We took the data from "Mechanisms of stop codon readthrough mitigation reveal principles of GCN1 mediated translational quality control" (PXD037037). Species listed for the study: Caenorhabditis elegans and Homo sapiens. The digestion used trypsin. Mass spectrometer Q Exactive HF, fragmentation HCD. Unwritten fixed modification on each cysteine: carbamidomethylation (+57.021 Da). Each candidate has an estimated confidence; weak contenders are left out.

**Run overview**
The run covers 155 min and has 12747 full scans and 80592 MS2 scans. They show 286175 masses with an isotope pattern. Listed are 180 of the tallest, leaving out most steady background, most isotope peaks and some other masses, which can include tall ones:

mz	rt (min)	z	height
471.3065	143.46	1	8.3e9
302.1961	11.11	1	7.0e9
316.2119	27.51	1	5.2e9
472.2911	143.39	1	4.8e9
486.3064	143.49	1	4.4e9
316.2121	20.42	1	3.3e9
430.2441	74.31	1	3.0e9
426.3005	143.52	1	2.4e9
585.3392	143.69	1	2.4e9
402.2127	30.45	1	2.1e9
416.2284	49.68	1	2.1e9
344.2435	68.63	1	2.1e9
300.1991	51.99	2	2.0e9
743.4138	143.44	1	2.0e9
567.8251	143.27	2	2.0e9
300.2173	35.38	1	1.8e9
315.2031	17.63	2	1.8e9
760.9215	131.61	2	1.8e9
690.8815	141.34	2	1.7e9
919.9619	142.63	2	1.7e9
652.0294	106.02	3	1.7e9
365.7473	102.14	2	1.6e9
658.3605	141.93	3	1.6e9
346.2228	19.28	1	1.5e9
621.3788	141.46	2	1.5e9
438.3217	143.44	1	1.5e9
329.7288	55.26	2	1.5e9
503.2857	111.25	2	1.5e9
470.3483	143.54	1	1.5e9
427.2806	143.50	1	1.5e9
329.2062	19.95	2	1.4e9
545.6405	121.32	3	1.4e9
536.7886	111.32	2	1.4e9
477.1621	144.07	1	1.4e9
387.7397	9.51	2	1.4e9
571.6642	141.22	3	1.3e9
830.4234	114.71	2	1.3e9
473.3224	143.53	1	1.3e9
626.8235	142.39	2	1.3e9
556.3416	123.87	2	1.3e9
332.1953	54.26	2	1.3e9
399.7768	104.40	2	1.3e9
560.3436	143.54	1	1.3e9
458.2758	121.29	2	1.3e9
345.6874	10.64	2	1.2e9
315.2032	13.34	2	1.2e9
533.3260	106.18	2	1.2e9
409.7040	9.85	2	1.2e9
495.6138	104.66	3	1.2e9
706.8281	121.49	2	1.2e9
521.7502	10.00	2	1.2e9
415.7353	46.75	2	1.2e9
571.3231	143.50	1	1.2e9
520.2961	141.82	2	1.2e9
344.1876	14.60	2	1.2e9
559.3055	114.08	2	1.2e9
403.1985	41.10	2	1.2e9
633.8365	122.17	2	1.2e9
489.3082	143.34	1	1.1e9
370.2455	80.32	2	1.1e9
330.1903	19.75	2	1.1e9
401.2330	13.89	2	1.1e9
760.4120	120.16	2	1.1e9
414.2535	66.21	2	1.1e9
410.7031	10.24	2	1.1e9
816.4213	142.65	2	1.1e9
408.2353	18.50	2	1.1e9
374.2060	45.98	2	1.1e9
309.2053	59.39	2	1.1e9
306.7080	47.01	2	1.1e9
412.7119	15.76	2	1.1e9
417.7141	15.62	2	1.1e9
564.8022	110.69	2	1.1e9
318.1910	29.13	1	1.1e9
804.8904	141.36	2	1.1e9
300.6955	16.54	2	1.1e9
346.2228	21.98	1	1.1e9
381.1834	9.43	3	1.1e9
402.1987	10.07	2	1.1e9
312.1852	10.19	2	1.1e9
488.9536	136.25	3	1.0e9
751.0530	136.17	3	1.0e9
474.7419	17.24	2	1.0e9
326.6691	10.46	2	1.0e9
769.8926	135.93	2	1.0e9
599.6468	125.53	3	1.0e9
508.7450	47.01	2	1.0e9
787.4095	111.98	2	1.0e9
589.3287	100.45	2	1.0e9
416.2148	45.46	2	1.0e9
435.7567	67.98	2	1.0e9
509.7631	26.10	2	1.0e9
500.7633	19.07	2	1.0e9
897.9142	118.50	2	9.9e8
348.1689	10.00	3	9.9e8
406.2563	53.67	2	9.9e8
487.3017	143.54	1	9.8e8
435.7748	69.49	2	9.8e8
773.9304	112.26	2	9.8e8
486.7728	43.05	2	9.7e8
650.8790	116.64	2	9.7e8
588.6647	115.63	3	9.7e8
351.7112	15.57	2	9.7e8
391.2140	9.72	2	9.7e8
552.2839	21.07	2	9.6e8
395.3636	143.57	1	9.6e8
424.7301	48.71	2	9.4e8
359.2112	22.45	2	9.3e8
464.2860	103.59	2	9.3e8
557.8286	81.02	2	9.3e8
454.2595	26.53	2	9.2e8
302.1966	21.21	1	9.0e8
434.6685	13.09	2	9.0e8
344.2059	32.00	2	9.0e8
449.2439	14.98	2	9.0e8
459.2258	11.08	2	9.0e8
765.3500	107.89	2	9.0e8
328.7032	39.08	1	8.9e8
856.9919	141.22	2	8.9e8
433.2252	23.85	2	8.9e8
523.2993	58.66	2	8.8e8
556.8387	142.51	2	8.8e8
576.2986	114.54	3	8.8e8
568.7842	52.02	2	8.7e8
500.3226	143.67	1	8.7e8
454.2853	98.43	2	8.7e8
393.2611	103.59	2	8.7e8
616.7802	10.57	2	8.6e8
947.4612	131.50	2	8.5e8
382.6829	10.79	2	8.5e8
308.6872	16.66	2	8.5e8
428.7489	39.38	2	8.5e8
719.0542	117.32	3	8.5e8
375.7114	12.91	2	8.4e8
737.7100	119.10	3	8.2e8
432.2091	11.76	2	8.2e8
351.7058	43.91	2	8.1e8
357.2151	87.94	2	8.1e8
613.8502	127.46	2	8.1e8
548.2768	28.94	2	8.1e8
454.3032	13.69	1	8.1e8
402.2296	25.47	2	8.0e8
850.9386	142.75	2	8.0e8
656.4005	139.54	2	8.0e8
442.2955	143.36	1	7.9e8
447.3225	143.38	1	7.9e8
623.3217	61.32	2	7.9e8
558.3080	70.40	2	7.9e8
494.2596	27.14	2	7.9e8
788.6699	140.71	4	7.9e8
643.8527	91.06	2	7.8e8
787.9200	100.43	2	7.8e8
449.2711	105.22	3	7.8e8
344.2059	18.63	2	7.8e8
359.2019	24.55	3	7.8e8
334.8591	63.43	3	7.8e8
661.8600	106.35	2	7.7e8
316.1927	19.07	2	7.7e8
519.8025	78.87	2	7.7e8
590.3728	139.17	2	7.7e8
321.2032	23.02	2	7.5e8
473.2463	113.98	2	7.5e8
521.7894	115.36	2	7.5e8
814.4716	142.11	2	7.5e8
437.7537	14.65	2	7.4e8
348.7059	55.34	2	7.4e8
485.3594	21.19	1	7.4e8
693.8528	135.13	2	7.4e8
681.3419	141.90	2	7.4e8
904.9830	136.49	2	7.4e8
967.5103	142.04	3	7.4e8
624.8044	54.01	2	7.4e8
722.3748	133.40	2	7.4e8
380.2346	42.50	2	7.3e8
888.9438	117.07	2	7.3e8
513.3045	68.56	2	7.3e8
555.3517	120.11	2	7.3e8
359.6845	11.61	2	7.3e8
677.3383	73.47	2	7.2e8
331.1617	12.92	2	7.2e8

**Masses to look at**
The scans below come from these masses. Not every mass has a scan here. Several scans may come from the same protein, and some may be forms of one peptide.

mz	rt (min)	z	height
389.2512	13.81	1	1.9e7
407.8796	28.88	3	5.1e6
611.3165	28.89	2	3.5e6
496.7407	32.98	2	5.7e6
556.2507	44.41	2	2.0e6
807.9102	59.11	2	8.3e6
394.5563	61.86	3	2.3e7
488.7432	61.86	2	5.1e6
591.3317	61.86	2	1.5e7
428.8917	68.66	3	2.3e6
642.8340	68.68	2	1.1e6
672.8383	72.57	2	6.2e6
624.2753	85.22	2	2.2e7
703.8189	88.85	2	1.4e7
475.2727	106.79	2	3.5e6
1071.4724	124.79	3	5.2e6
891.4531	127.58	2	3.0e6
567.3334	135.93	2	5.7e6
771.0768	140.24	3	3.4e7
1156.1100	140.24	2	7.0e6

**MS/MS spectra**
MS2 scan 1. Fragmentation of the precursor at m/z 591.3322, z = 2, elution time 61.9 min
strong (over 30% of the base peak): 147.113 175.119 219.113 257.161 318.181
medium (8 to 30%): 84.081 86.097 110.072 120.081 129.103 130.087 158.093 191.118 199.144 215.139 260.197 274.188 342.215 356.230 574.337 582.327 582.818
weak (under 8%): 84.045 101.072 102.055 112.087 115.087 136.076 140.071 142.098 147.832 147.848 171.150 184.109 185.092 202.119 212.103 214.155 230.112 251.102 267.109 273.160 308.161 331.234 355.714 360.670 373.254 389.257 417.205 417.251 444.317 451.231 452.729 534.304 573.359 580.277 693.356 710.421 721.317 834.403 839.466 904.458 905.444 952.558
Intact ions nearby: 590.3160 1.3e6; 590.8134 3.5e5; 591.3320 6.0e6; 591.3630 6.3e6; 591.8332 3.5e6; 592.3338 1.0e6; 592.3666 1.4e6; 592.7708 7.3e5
Identified fragments: y1 147.113; Imm-L/I 86.097; y1-NH3 130.087; y1-H2O 129.103; Imm-K-NH3 84.081; prec-H2O++ 582.327; prec-NH3++ 582.818; Imm-H 110.072; y2 260.197; y5 573.359; b2-H2O 212.103; b8-H2O++ 452.729; b6-NH3 721.317; b8-NH3 905.444; b7-NH3 834.403; b6-H2O++ 360.670; y6 710.421; y3 331.234; b2 230.112; a1 101.072; y4 444.317; Imm-E-H2O 84.045; y6++ 355.714; b7-H2O++ 417.205; y7 839.466; Imm-E 102.055; y8 952.558; b8-H2O 904.458; internal HELA 451.231; a2 202.119
Peptide: QTIEHELALK
Estimated confidence: 0.99
Source protein: ATPase family AAA domain-containing protein 3 (atad-3, Q20748)

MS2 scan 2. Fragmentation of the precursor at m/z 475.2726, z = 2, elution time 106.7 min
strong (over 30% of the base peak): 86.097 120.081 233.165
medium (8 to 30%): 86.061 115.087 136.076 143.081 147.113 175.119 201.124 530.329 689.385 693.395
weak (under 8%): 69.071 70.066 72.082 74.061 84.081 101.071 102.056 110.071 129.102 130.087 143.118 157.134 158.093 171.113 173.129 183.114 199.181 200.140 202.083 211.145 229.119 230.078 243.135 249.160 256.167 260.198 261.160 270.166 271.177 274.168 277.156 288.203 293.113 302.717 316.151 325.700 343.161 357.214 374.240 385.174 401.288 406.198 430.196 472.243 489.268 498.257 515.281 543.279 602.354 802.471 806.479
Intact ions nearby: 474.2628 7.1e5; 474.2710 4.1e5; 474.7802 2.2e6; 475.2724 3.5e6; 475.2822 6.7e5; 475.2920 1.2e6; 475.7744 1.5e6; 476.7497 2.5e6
Identified fragments: Imm-L/I 86.097; Imm-F 120.081; a2 233.165; y6 689.385; internal IS 201.124; y1 147.113; b2 261.160; y1-H2O 129.102; internal IS-CO 173.129; y3 374.240; internal SLDN 430.196; Imm-K-NH3 84.081; y4 489.268; y2 260.198; y1-NH3 130.087; internal DN 230.078; internal SLD 316.151; internal LDN 343.161; y7 802.471; y5 602.354; y3-NH3 357.214; y4-NH3 472.243; internal LD 229.119; internal DN-CO 202.083; internal IS-H2O 183.114
Peptide: FISLDNLK
Estimated confidence: 0.99
Source protein: Secreted protein (C43G2.3, Q94173)

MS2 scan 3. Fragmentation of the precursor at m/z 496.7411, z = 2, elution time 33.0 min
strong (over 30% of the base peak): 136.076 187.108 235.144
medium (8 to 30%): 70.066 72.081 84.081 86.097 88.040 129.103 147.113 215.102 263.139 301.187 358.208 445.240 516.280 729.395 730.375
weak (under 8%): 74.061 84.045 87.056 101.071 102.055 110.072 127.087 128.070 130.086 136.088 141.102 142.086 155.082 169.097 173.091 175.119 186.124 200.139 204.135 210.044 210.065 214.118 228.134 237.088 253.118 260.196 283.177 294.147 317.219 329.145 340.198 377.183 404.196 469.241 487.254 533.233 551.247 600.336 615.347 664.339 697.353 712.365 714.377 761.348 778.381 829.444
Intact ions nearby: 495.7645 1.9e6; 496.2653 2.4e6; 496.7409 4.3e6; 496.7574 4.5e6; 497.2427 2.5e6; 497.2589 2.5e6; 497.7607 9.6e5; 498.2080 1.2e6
Identified fragments: a2 187.108; y1 147.113; Imm-V 72.081; Imm-L/I 86.097; y1-H2O 129.103; b2 215.102; Imm-K-NH3 84.081; a1 88.040; y1-NH3 130.086; y6-CH4SO 714.377; b3 329.145; y2 294.147; Imm-N 87.056; y4-CH4SO 487.254; y6 778.381; y4 551.247; y3-H2O 404.196; Imm-Q 101.071; Imm-E 102.055; y6-NH3 761.348; y5-CH4SO 600.336; y4-H2O 533.233; y5 664.339; Imm-E-H2O 84.045
Peptide: DVNLEQM[Oxidation]K
Estimated confidence: 0.99
Source protein: ATPase family AAA domain-containing protein 3 (atad-3, Q20748)
Probably co-isolated: YVNVASGPGK, charge 2, m/z 496.27; its peaks: y2 204.135; b2 263.139; y3 301.187; y4 358.208; b3 377.183; y5 445.240; y6 516.280; y7 615.347

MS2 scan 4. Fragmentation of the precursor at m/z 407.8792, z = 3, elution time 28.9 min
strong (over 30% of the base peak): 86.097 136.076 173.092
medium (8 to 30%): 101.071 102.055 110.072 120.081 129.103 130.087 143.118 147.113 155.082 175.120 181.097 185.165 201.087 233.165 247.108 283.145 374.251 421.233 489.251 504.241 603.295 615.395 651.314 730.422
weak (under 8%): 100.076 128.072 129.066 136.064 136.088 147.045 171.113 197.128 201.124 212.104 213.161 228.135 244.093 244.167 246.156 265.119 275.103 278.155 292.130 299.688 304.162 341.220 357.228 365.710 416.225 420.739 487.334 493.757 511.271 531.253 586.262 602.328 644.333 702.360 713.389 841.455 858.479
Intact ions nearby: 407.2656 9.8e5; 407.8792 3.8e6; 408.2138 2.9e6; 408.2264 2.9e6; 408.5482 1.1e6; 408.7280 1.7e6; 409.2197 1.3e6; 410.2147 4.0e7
Identified fragments: Imm-Y 136.076; Imm-L/I 86.097; a2 173.092; Imm-E 102.055; y1 147.113; y6 730.422; y1-H2O 129.103; b2 201.087; y1-NH3 130.087; y7-NH3++ 421.233; Imm-Q 101.071; y3 374.251; y5 615.395; y4 487.334; y7-H2O++ 420.739; y7 858.479; internal YQ 292.130; internal QD 244.093; y7-NH3 841.455; y6-NH3 713.389; y5-NH3++ 299.688; y8++ 511.271; y3-NH3 357.228; y6++ 365.710
Peptide: AEYQDQLARK
Estimated confidence: 0.99
Source protein: ATPase family AAA domain-containing protein 3 (atad-3, Q20748)

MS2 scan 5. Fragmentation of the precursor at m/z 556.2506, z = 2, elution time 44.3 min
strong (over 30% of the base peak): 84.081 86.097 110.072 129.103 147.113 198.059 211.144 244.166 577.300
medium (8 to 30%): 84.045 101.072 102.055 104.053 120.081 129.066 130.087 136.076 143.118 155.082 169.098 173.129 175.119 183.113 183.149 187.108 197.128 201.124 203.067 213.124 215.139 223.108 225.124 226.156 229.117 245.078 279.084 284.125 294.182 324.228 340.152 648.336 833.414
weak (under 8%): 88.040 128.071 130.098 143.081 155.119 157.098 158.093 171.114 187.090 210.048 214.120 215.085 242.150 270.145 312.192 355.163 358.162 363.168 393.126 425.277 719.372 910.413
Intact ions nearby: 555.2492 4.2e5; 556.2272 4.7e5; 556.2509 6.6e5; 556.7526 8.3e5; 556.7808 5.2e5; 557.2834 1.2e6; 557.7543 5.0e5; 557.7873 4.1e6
Identified fragments: y1-H2O 129.103; y1 147.113; y5 577.300; Imm-K-NH3 84.081; Imm-F 120.081; y1-NH3 130.087; Imm-E 102.055; Imm-E-H2O 84.045; Imm-M 104.053; y2 294.182; y8 833.414; y6 648.336; b2 279.084; b3 393.126; y7 719.372; b2-CH4SO 215.085
Peptide: M[Oxidation]MNAAPGEFK
Estimated confidence: 0.65
Lower-ranked matches: MM[Oxidation]NAAPGEFK, probability 0.30
Source protein: Mitochondrial dicarboxylate carrier (slc-25a10, G5EE96)

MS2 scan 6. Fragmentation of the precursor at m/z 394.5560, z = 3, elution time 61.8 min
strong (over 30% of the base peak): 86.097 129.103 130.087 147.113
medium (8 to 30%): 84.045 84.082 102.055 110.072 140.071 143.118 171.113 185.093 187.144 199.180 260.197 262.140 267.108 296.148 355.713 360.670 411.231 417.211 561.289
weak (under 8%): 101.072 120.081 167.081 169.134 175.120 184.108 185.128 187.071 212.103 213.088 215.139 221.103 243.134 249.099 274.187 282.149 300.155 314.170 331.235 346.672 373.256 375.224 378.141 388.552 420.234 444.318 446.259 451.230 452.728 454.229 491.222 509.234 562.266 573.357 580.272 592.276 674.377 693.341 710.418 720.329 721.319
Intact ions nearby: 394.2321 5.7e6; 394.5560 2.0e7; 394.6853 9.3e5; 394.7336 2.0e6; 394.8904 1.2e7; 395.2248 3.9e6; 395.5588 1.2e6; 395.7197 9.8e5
The same neutral mass as scan 1, in a different charge state and at about the same time. Shared peaks include scan 1's y1, y2, y3, y4, y5, y6 and y6++.
Identified fragments: Imm-L/I 86.097; y1 147.113; y1-NH3 130.087; y1-H2O 129.103; Imm-K-NH3 84.082; Imm-H 110.072; Imm-E-H2O 84.045; b6-H2O++ 360.670; y7-H2O++ 411.231; internal TI-CO 187.144; internal EH 267.108; b7-H2O++ 417.211; y6++ 355.713; y2 260.197; b5-H2O++ 296.148; Imm-E 102.055; internal EH-H2O 249.099; b4-H2O 454.229; y5 573.357; a1 101.072; y3 331.235; internal TI 215.139; y7++ 420.234; b6-NH3 721.319; y4 444.318; internal ELA 314.170; b2-H2O 212.103; prec-H2O+++ 388.552; internal LA 185.128; y6 710.418; b6-H2O 720.329; internal IEHE 509.234; internal HELA 451.230; b2-NH3 213.088; b8-H2O++ 452.728; internal IE 243.134; b5-NH3 592.276
Peptide: QTIEHELALK
Estimated confidence: 0.99
Source protein: ATPase family AAA domain-containing protein 3 (atad-3, Q20748)

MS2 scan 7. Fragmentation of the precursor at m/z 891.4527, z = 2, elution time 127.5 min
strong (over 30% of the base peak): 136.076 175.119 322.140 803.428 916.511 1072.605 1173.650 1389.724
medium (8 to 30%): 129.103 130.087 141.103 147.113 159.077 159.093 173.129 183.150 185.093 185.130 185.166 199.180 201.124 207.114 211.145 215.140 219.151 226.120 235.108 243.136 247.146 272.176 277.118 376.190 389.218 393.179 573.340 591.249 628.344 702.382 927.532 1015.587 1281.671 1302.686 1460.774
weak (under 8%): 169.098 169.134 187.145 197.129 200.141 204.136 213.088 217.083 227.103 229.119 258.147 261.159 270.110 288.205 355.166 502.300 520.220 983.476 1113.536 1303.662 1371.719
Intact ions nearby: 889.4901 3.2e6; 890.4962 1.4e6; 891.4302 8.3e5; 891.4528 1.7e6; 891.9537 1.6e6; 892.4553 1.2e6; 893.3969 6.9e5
Identified fragments: Imm-Y 136.076; y1 175.119; b3 322.140; y11 1173.650; y10 1072.605; y8 916.511; y13 1389.724; y7 803.428; y12 1302.686; internal AY 235.108; internal LT 215.140; y14 1460.774; b2 159.077; y5 573.340; internal AY-CO 207.114; b4 393.179; y3 389.218; y9 1015.587; b6-H2O 591.249; internal AI 185.130; y6 702.382; y4 502.300; internal LT-H2O 197.129; internal LT-CO 187.145; internal SE 217.083; internal TGV 258.147; y13-H2O 1371.719
Peptide: SAYASETGVLTEAIVDR
Estimated confidence: 0.99
Source protein: ATPase family AAA domain-containing protein 3 (atad-3, Q20748)

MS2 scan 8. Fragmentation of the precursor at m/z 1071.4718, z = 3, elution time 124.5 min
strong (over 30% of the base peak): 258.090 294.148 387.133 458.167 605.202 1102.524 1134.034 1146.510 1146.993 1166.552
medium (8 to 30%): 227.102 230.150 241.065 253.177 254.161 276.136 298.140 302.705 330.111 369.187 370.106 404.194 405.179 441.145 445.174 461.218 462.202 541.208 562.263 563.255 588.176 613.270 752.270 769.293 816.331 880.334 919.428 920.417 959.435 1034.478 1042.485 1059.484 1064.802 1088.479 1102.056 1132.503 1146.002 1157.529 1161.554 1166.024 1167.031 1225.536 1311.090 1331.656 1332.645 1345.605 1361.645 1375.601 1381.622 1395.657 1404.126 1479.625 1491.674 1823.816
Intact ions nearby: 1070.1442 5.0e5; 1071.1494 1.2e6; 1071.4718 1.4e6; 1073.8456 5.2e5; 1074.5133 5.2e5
Identified fragments: none
Peptide: unassigned

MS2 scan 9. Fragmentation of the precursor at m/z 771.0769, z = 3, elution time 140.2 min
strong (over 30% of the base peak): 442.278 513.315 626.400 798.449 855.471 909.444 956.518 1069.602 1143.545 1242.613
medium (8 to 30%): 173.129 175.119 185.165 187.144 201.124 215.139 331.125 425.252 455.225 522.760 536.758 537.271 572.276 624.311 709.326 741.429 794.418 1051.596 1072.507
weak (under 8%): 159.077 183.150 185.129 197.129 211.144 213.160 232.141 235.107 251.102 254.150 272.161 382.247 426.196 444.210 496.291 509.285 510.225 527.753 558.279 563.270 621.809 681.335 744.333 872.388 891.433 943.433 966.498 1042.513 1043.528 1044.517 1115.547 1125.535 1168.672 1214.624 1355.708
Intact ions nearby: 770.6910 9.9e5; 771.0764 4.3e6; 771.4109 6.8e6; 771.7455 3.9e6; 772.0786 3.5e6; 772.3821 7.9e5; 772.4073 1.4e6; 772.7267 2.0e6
Identified fragments: y9 855.471; y10 956.518; b11 1143.545; y6 626.400; y4 442.278; y5 513.315; b9 909.444; y8 798.449; b12 1242.613; y11 1069.602; b10 1072.507; y4-NH3 425.252; b11++ 572.276; a2 173.129; b2 201.124; internal TGGD 331.125; b10++ 536.758; y7 741.429; internal LT 215.139; y1 175.119; b8 794.418; internal LT-CO 187.144; b9++ 455.225; b6 624.311; internal VL-CO 185.165; y11-H2O 1051.596; b11-H2O++ 563.270; y2 232.141; b11-H2O 1125.535; y12 1168.672; internal PL-CO 183.150; internal LA 185.129; a10 1044.517; internal VL 213.160; internal PL 211.144; b9-H2O 891.433; a11 1115.547; b10-H2O++ 527.753; b13 1355.708; internal TG 159.077; b7 681.335; internal YA 235.107; internal LT-H2O 197.129; b3 272.161; a12 1214.624; b12++ 621.809; y5-NH3 496.291; b3-H2O 254.150
Peptide: SLAQHSGLDYAVLTGGDIAPLGR
Estimated confidence: 0.99
Source protein: ATPase family AAA domain-containing protein 3 (atad-3, Q20748)

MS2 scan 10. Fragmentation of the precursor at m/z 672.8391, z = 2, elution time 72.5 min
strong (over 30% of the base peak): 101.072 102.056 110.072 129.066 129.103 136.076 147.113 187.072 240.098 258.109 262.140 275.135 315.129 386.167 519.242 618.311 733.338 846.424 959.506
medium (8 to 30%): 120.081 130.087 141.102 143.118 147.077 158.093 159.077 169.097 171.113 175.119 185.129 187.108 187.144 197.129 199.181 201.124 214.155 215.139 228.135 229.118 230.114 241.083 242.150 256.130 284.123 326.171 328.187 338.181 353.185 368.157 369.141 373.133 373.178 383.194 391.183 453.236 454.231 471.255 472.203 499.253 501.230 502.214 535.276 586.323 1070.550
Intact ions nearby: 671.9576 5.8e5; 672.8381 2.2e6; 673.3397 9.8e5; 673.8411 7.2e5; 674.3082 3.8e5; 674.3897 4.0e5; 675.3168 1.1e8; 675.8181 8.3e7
Identified fragments: y7 846.424; b3 258.109; y6 733.338; b2 129.066; b4 386.167; Imm-E 102.056; y1 147.113; y5 618.311; a2 101.072; y1-H2O 129.103; b3-H2O 240.098; y8 959.506; internal GE 187.072; y2 262.140; internal GEQ 315.129; y4 519.242; y3 391.183; y1-NH3 130.087; y4-NH3 502.214; internal LD 229.118; internal LD-CO 201.124; y4-H2O 501.230; y9-H2O++ 535.276; internal QI-CO 214.155; b5 499.253; internal QI 242.150; internal GE-CO 159.077; y8-H2O++ 471.255; a3 230.114; b4-H2O 368.157; internal VQ 228.135; internal DVQE 472.203; internal LDV 328.187; b4-NH3 369.141
Peptide: AGEQILDVQEDK
Estimated confidence: 0.99
Source protein: Eukaryotic translation initiation factor 3 subunit G (eif-3.G, Q19706)

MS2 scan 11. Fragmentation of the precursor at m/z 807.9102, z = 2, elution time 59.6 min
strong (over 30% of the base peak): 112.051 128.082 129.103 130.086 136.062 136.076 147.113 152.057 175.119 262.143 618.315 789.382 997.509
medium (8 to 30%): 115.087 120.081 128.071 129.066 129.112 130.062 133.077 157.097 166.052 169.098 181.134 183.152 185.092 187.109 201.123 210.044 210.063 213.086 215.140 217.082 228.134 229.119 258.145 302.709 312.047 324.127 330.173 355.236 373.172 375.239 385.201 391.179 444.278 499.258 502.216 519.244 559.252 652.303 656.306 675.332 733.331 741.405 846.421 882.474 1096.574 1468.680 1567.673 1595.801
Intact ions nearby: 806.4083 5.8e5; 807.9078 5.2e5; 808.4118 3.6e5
Compared with scan 10, the neutral mass is about 270.14 Da heavier. Shared peaks include scan 10's y1, y2, y3, y4, y5, y6 and y7. Shifted by that mass: scan 10's b4 to 656.306 (b6 here).
Identified fragments: y1 147.113; b9 997.509; y1-H2O 129.103; y2 262.143; y1-NH3 130.086; y5 618.315; b7++ 385.201; b8 882.474; internal QIL 355.236; y6 733.331; b9++ 499.258; b10 1096.574; b6 656.306; y4 519.244; y7 846.421; b13 1468.680; y3 391.179; y3-H2O 373.172; y4-NH3 502.216; Imm-R 129.112
Peptide: NRAGEQILDVQEDK
Estimated confidence: 0.99
Source protein: Eukaryotic translation initiation factor 3 subunit G (eif-3.G, Q19706)

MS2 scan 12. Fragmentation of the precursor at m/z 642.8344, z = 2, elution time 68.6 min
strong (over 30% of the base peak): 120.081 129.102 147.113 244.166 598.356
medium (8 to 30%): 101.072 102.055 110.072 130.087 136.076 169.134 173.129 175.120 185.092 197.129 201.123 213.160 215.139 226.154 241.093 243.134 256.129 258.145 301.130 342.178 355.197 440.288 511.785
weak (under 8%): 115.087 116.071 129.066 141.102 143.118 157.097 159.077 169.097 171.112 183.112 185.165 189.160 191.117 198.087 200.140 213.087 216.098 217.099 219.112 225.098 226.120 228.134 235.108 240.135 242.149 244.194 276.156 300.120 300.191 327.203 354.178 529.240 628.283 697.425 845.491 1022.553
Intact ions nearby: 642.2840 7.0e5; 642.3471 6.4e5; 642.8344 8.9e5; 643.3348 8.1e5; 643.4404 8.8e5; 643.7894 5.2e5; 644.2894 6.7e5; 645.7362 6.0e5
Identified fragments: y1 147.113; y1-H2O 129.102; Imm-F 120.081; Imm-H 110.072; y9++ 511.785; y1-NH3 130.087; Imm-E 102.055; Imm-Q 101.072; y2-H2O 258.145; a2 235.108; y2 276.156; y9 1022.553; internal DPS 300.120
Peptide: FDPSQHIAIEK
Estimated confidence: 0.90
Source protein: Secreted protein (C43G2.3, Q94173)

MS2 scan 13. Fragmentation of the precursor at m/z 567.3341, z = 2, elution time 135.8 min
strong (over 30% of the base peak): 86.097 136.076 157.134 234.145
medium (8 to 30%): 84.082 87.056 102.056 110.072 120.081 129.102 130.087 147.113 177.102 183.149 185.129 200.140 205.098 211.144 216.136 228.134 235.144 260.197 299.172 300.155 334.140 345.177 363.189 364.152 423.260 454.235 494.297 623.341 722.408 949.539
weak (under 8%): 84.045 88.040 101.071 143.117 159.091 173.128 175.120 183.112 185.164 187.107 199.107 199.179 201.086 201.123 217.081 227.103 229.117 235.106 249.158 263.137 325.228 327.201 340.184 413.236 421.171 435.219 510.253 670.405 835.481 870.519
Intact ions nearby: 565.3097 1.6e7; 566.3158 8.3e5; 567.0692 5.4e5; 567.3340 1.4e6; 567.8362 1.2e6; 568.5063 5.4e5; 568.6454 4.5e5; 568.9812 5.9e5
Identified fragments: Imm-L/I 86.097; a2 157.134; Imm-Y 136.076; y1 147.113; b2 185.129; y1-H2O 129.102; b3 299.172; internal LN-CO 200.140; internal LN 228.134; y6 722.408; y5 623.341; Imm-N 87.056; y1-NH3 130.087; y2 260.197; y8 949.539; Imm-K-NH3 84.082; y4 494.297; y3 423.260; internal VEA 300.155; Imm-E 102.056; internal EAY 364.152; internal VE-CO 201.123; Imm-E-H2O 84.045; internal NLV 327.201; internal AY 235.106; internal VE 229.117; internal EA 201.086
Peptide: ALNLVEAYLK
Estimated confidence: 0.99
Source protein: RNA-binding protein RO60 (rop-1, Q27274)

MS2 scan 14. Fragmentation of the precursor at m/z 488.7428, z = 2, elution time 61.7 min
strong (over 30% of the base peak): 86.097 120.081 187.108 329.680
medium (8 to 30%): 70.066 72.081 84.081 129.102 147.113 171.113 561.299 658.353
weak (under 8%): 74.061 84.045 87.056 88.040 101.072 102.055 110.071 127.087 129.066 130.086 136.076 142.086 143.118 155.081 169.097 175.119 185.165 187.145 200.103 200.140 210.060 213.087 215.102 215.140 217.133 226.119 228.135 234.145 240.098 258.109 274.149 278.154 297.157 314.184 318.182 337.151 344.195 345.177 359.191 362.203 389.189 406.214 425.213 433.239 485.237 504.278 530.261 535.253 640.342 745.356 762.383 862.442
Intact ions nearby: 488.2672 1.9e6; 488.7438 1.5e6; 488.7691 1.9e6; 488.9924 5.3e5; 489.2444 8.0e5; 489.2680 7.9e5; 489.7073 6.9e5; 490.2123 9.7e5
Against scan 3, the neutral mass is about 16.00 Da lighter. Recurring here: that scan's b2 and y1. Shifted by that mass: scan 3's y2 to 278.154, y4 to 535.253, y6 to 762.383.
Identified fragments: a2 187.108; Imm-L/I 86.097; Imm-V 72.081; y1 147.113; y1-H2O 129.102; Imm-K-NH3 84.081; y1-NH3 130.086; b2 215.102; Imm-Q 101.072; Imm-E-H2O 84.045; y6 762.383; a1 88.040; Imm-N 87.056; Imm-E 102.055; y4 535.253; y2 278.154; y3-NH3 389.189; y3 406.214; y6-NH3 745.356; internal NLEQ 485.237
Peptide: DVNLEQMK
Estimated confidence: 0.98
Source protein: ATPase family AAA domain-containing protein 3 (atad-3, Q20748)
Probably co-isolated: LGFPGAAQSK, charge 2, m/z 488.27; its peaks: b2 171.113; y2 234.145; b3 318.182; y3 362.203; y4 433.239; y5 504.278; y6 561.299; y7 658.353; y9 862.442

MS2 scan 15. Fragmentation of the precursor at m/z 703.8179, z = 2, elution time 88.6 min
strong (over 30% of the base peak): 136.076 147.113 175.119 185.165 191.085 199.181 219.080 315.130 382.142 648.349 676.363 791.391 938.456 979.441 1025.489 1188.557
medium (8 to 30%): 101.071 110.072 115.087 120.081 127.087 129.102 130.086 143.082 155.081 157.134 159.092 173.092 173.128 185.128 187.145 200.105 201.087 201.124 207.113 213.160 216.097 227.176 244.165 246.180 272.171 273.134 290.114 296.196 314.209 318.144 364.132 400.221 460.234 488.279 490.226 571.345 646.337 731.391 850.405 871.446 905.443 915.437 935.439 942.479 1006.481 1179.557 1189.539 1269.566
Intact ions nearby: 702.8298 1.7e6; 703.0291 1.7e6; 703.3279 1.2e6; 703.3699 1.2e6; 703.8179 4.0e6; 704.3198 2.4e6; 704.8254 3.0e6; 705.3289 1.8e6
Identified fragments: a2 191.085; y9 1025.489; Imm-Y 136.076; b2 219.080; b3 382.142; y10 1188.557; y7 791.391; y1 175.119; y8 938.456; y6 676.363; b3-CH4SO 318.144; internal AL 185.128; b2-CH4SO 155.081; internal AL-CO 157.134; internal TA 173.092; b3-H2O 364.132; y3-NH3 400.221; Imm-F 120.081; y4 488.279
Peptide: M[Oxidation]AYSFDSTALER
Estimated confidence: 0.99
Source protein: ATPase family AAA domain-containing protein 3 (atad-3, Q20748)

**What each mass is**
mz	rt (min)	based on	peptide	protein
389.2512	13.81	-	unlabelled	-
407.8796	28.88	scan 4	AEYQDQLARK	atad-3
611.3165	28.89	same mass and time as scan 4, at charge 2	AEYQDQLARK	atad-3
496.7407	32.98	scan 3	DVNLEQM[Oxidation]K	atad-3
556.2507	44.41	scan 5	M[Oxidation]MNAAPGEFK (site uncertain)	slc-25a10
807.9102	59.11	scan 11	NRAGEQILDVQEDK	eif-3.G
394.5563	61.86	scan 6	QTIEHELALK	atad-3
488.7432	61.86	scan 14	DVNLEQMK	atad-3
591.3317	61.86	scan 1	QTIEHELALK	atad-3
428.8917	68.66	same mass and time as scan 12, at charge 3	FDPSQHIAIEK	C43G2.3
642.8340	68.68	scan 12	FDPSQHIAIEK	C43G2.3
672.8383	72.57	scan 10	AGEQILDVQEDK	eif-3.G
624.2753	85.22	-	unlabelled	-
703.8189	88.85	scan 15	M[Oxidation]AYSFDSTALER	atad-3
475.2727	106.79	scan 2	FISLDNLK	C43G2.3
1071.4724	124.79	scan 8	unlabelled	-
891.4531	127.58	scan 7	SAYASETGVLTEAIVDR	atad-3
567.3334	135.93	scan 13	ALNLVEAYLK	rop-1
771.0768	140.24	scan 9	SLAQHSGLDYAVLTGGDIAPLGR	atad-3
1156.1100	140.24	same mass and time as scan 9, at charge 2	SLAQHSGLDYAVLTGGDIAPLGR	atad-3

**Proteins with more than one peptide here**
- Scans 1, 3, 4, 6, 7, 9, 14 and 15: 6 peptides of ATPase family AAA domain-containing protein 3 (atad-3, Q20748). These scans cover residues 43-54, 127-136, 169-178, 202-209, 361-383 and 539-555 of its 595 residues.
- Scans 2 and 12: 2 peptides of Secreted protein (C43G2.3, Q94173). These scans cover residues 131-138 and 142-152 of its 210 residues.
- Scans 10 and 11: 2 peptides of Eukaryotic translation initiation factor 3 subunit G (eif-3.G, Q19706). These scans cover residues 103-116 of its 262 residues.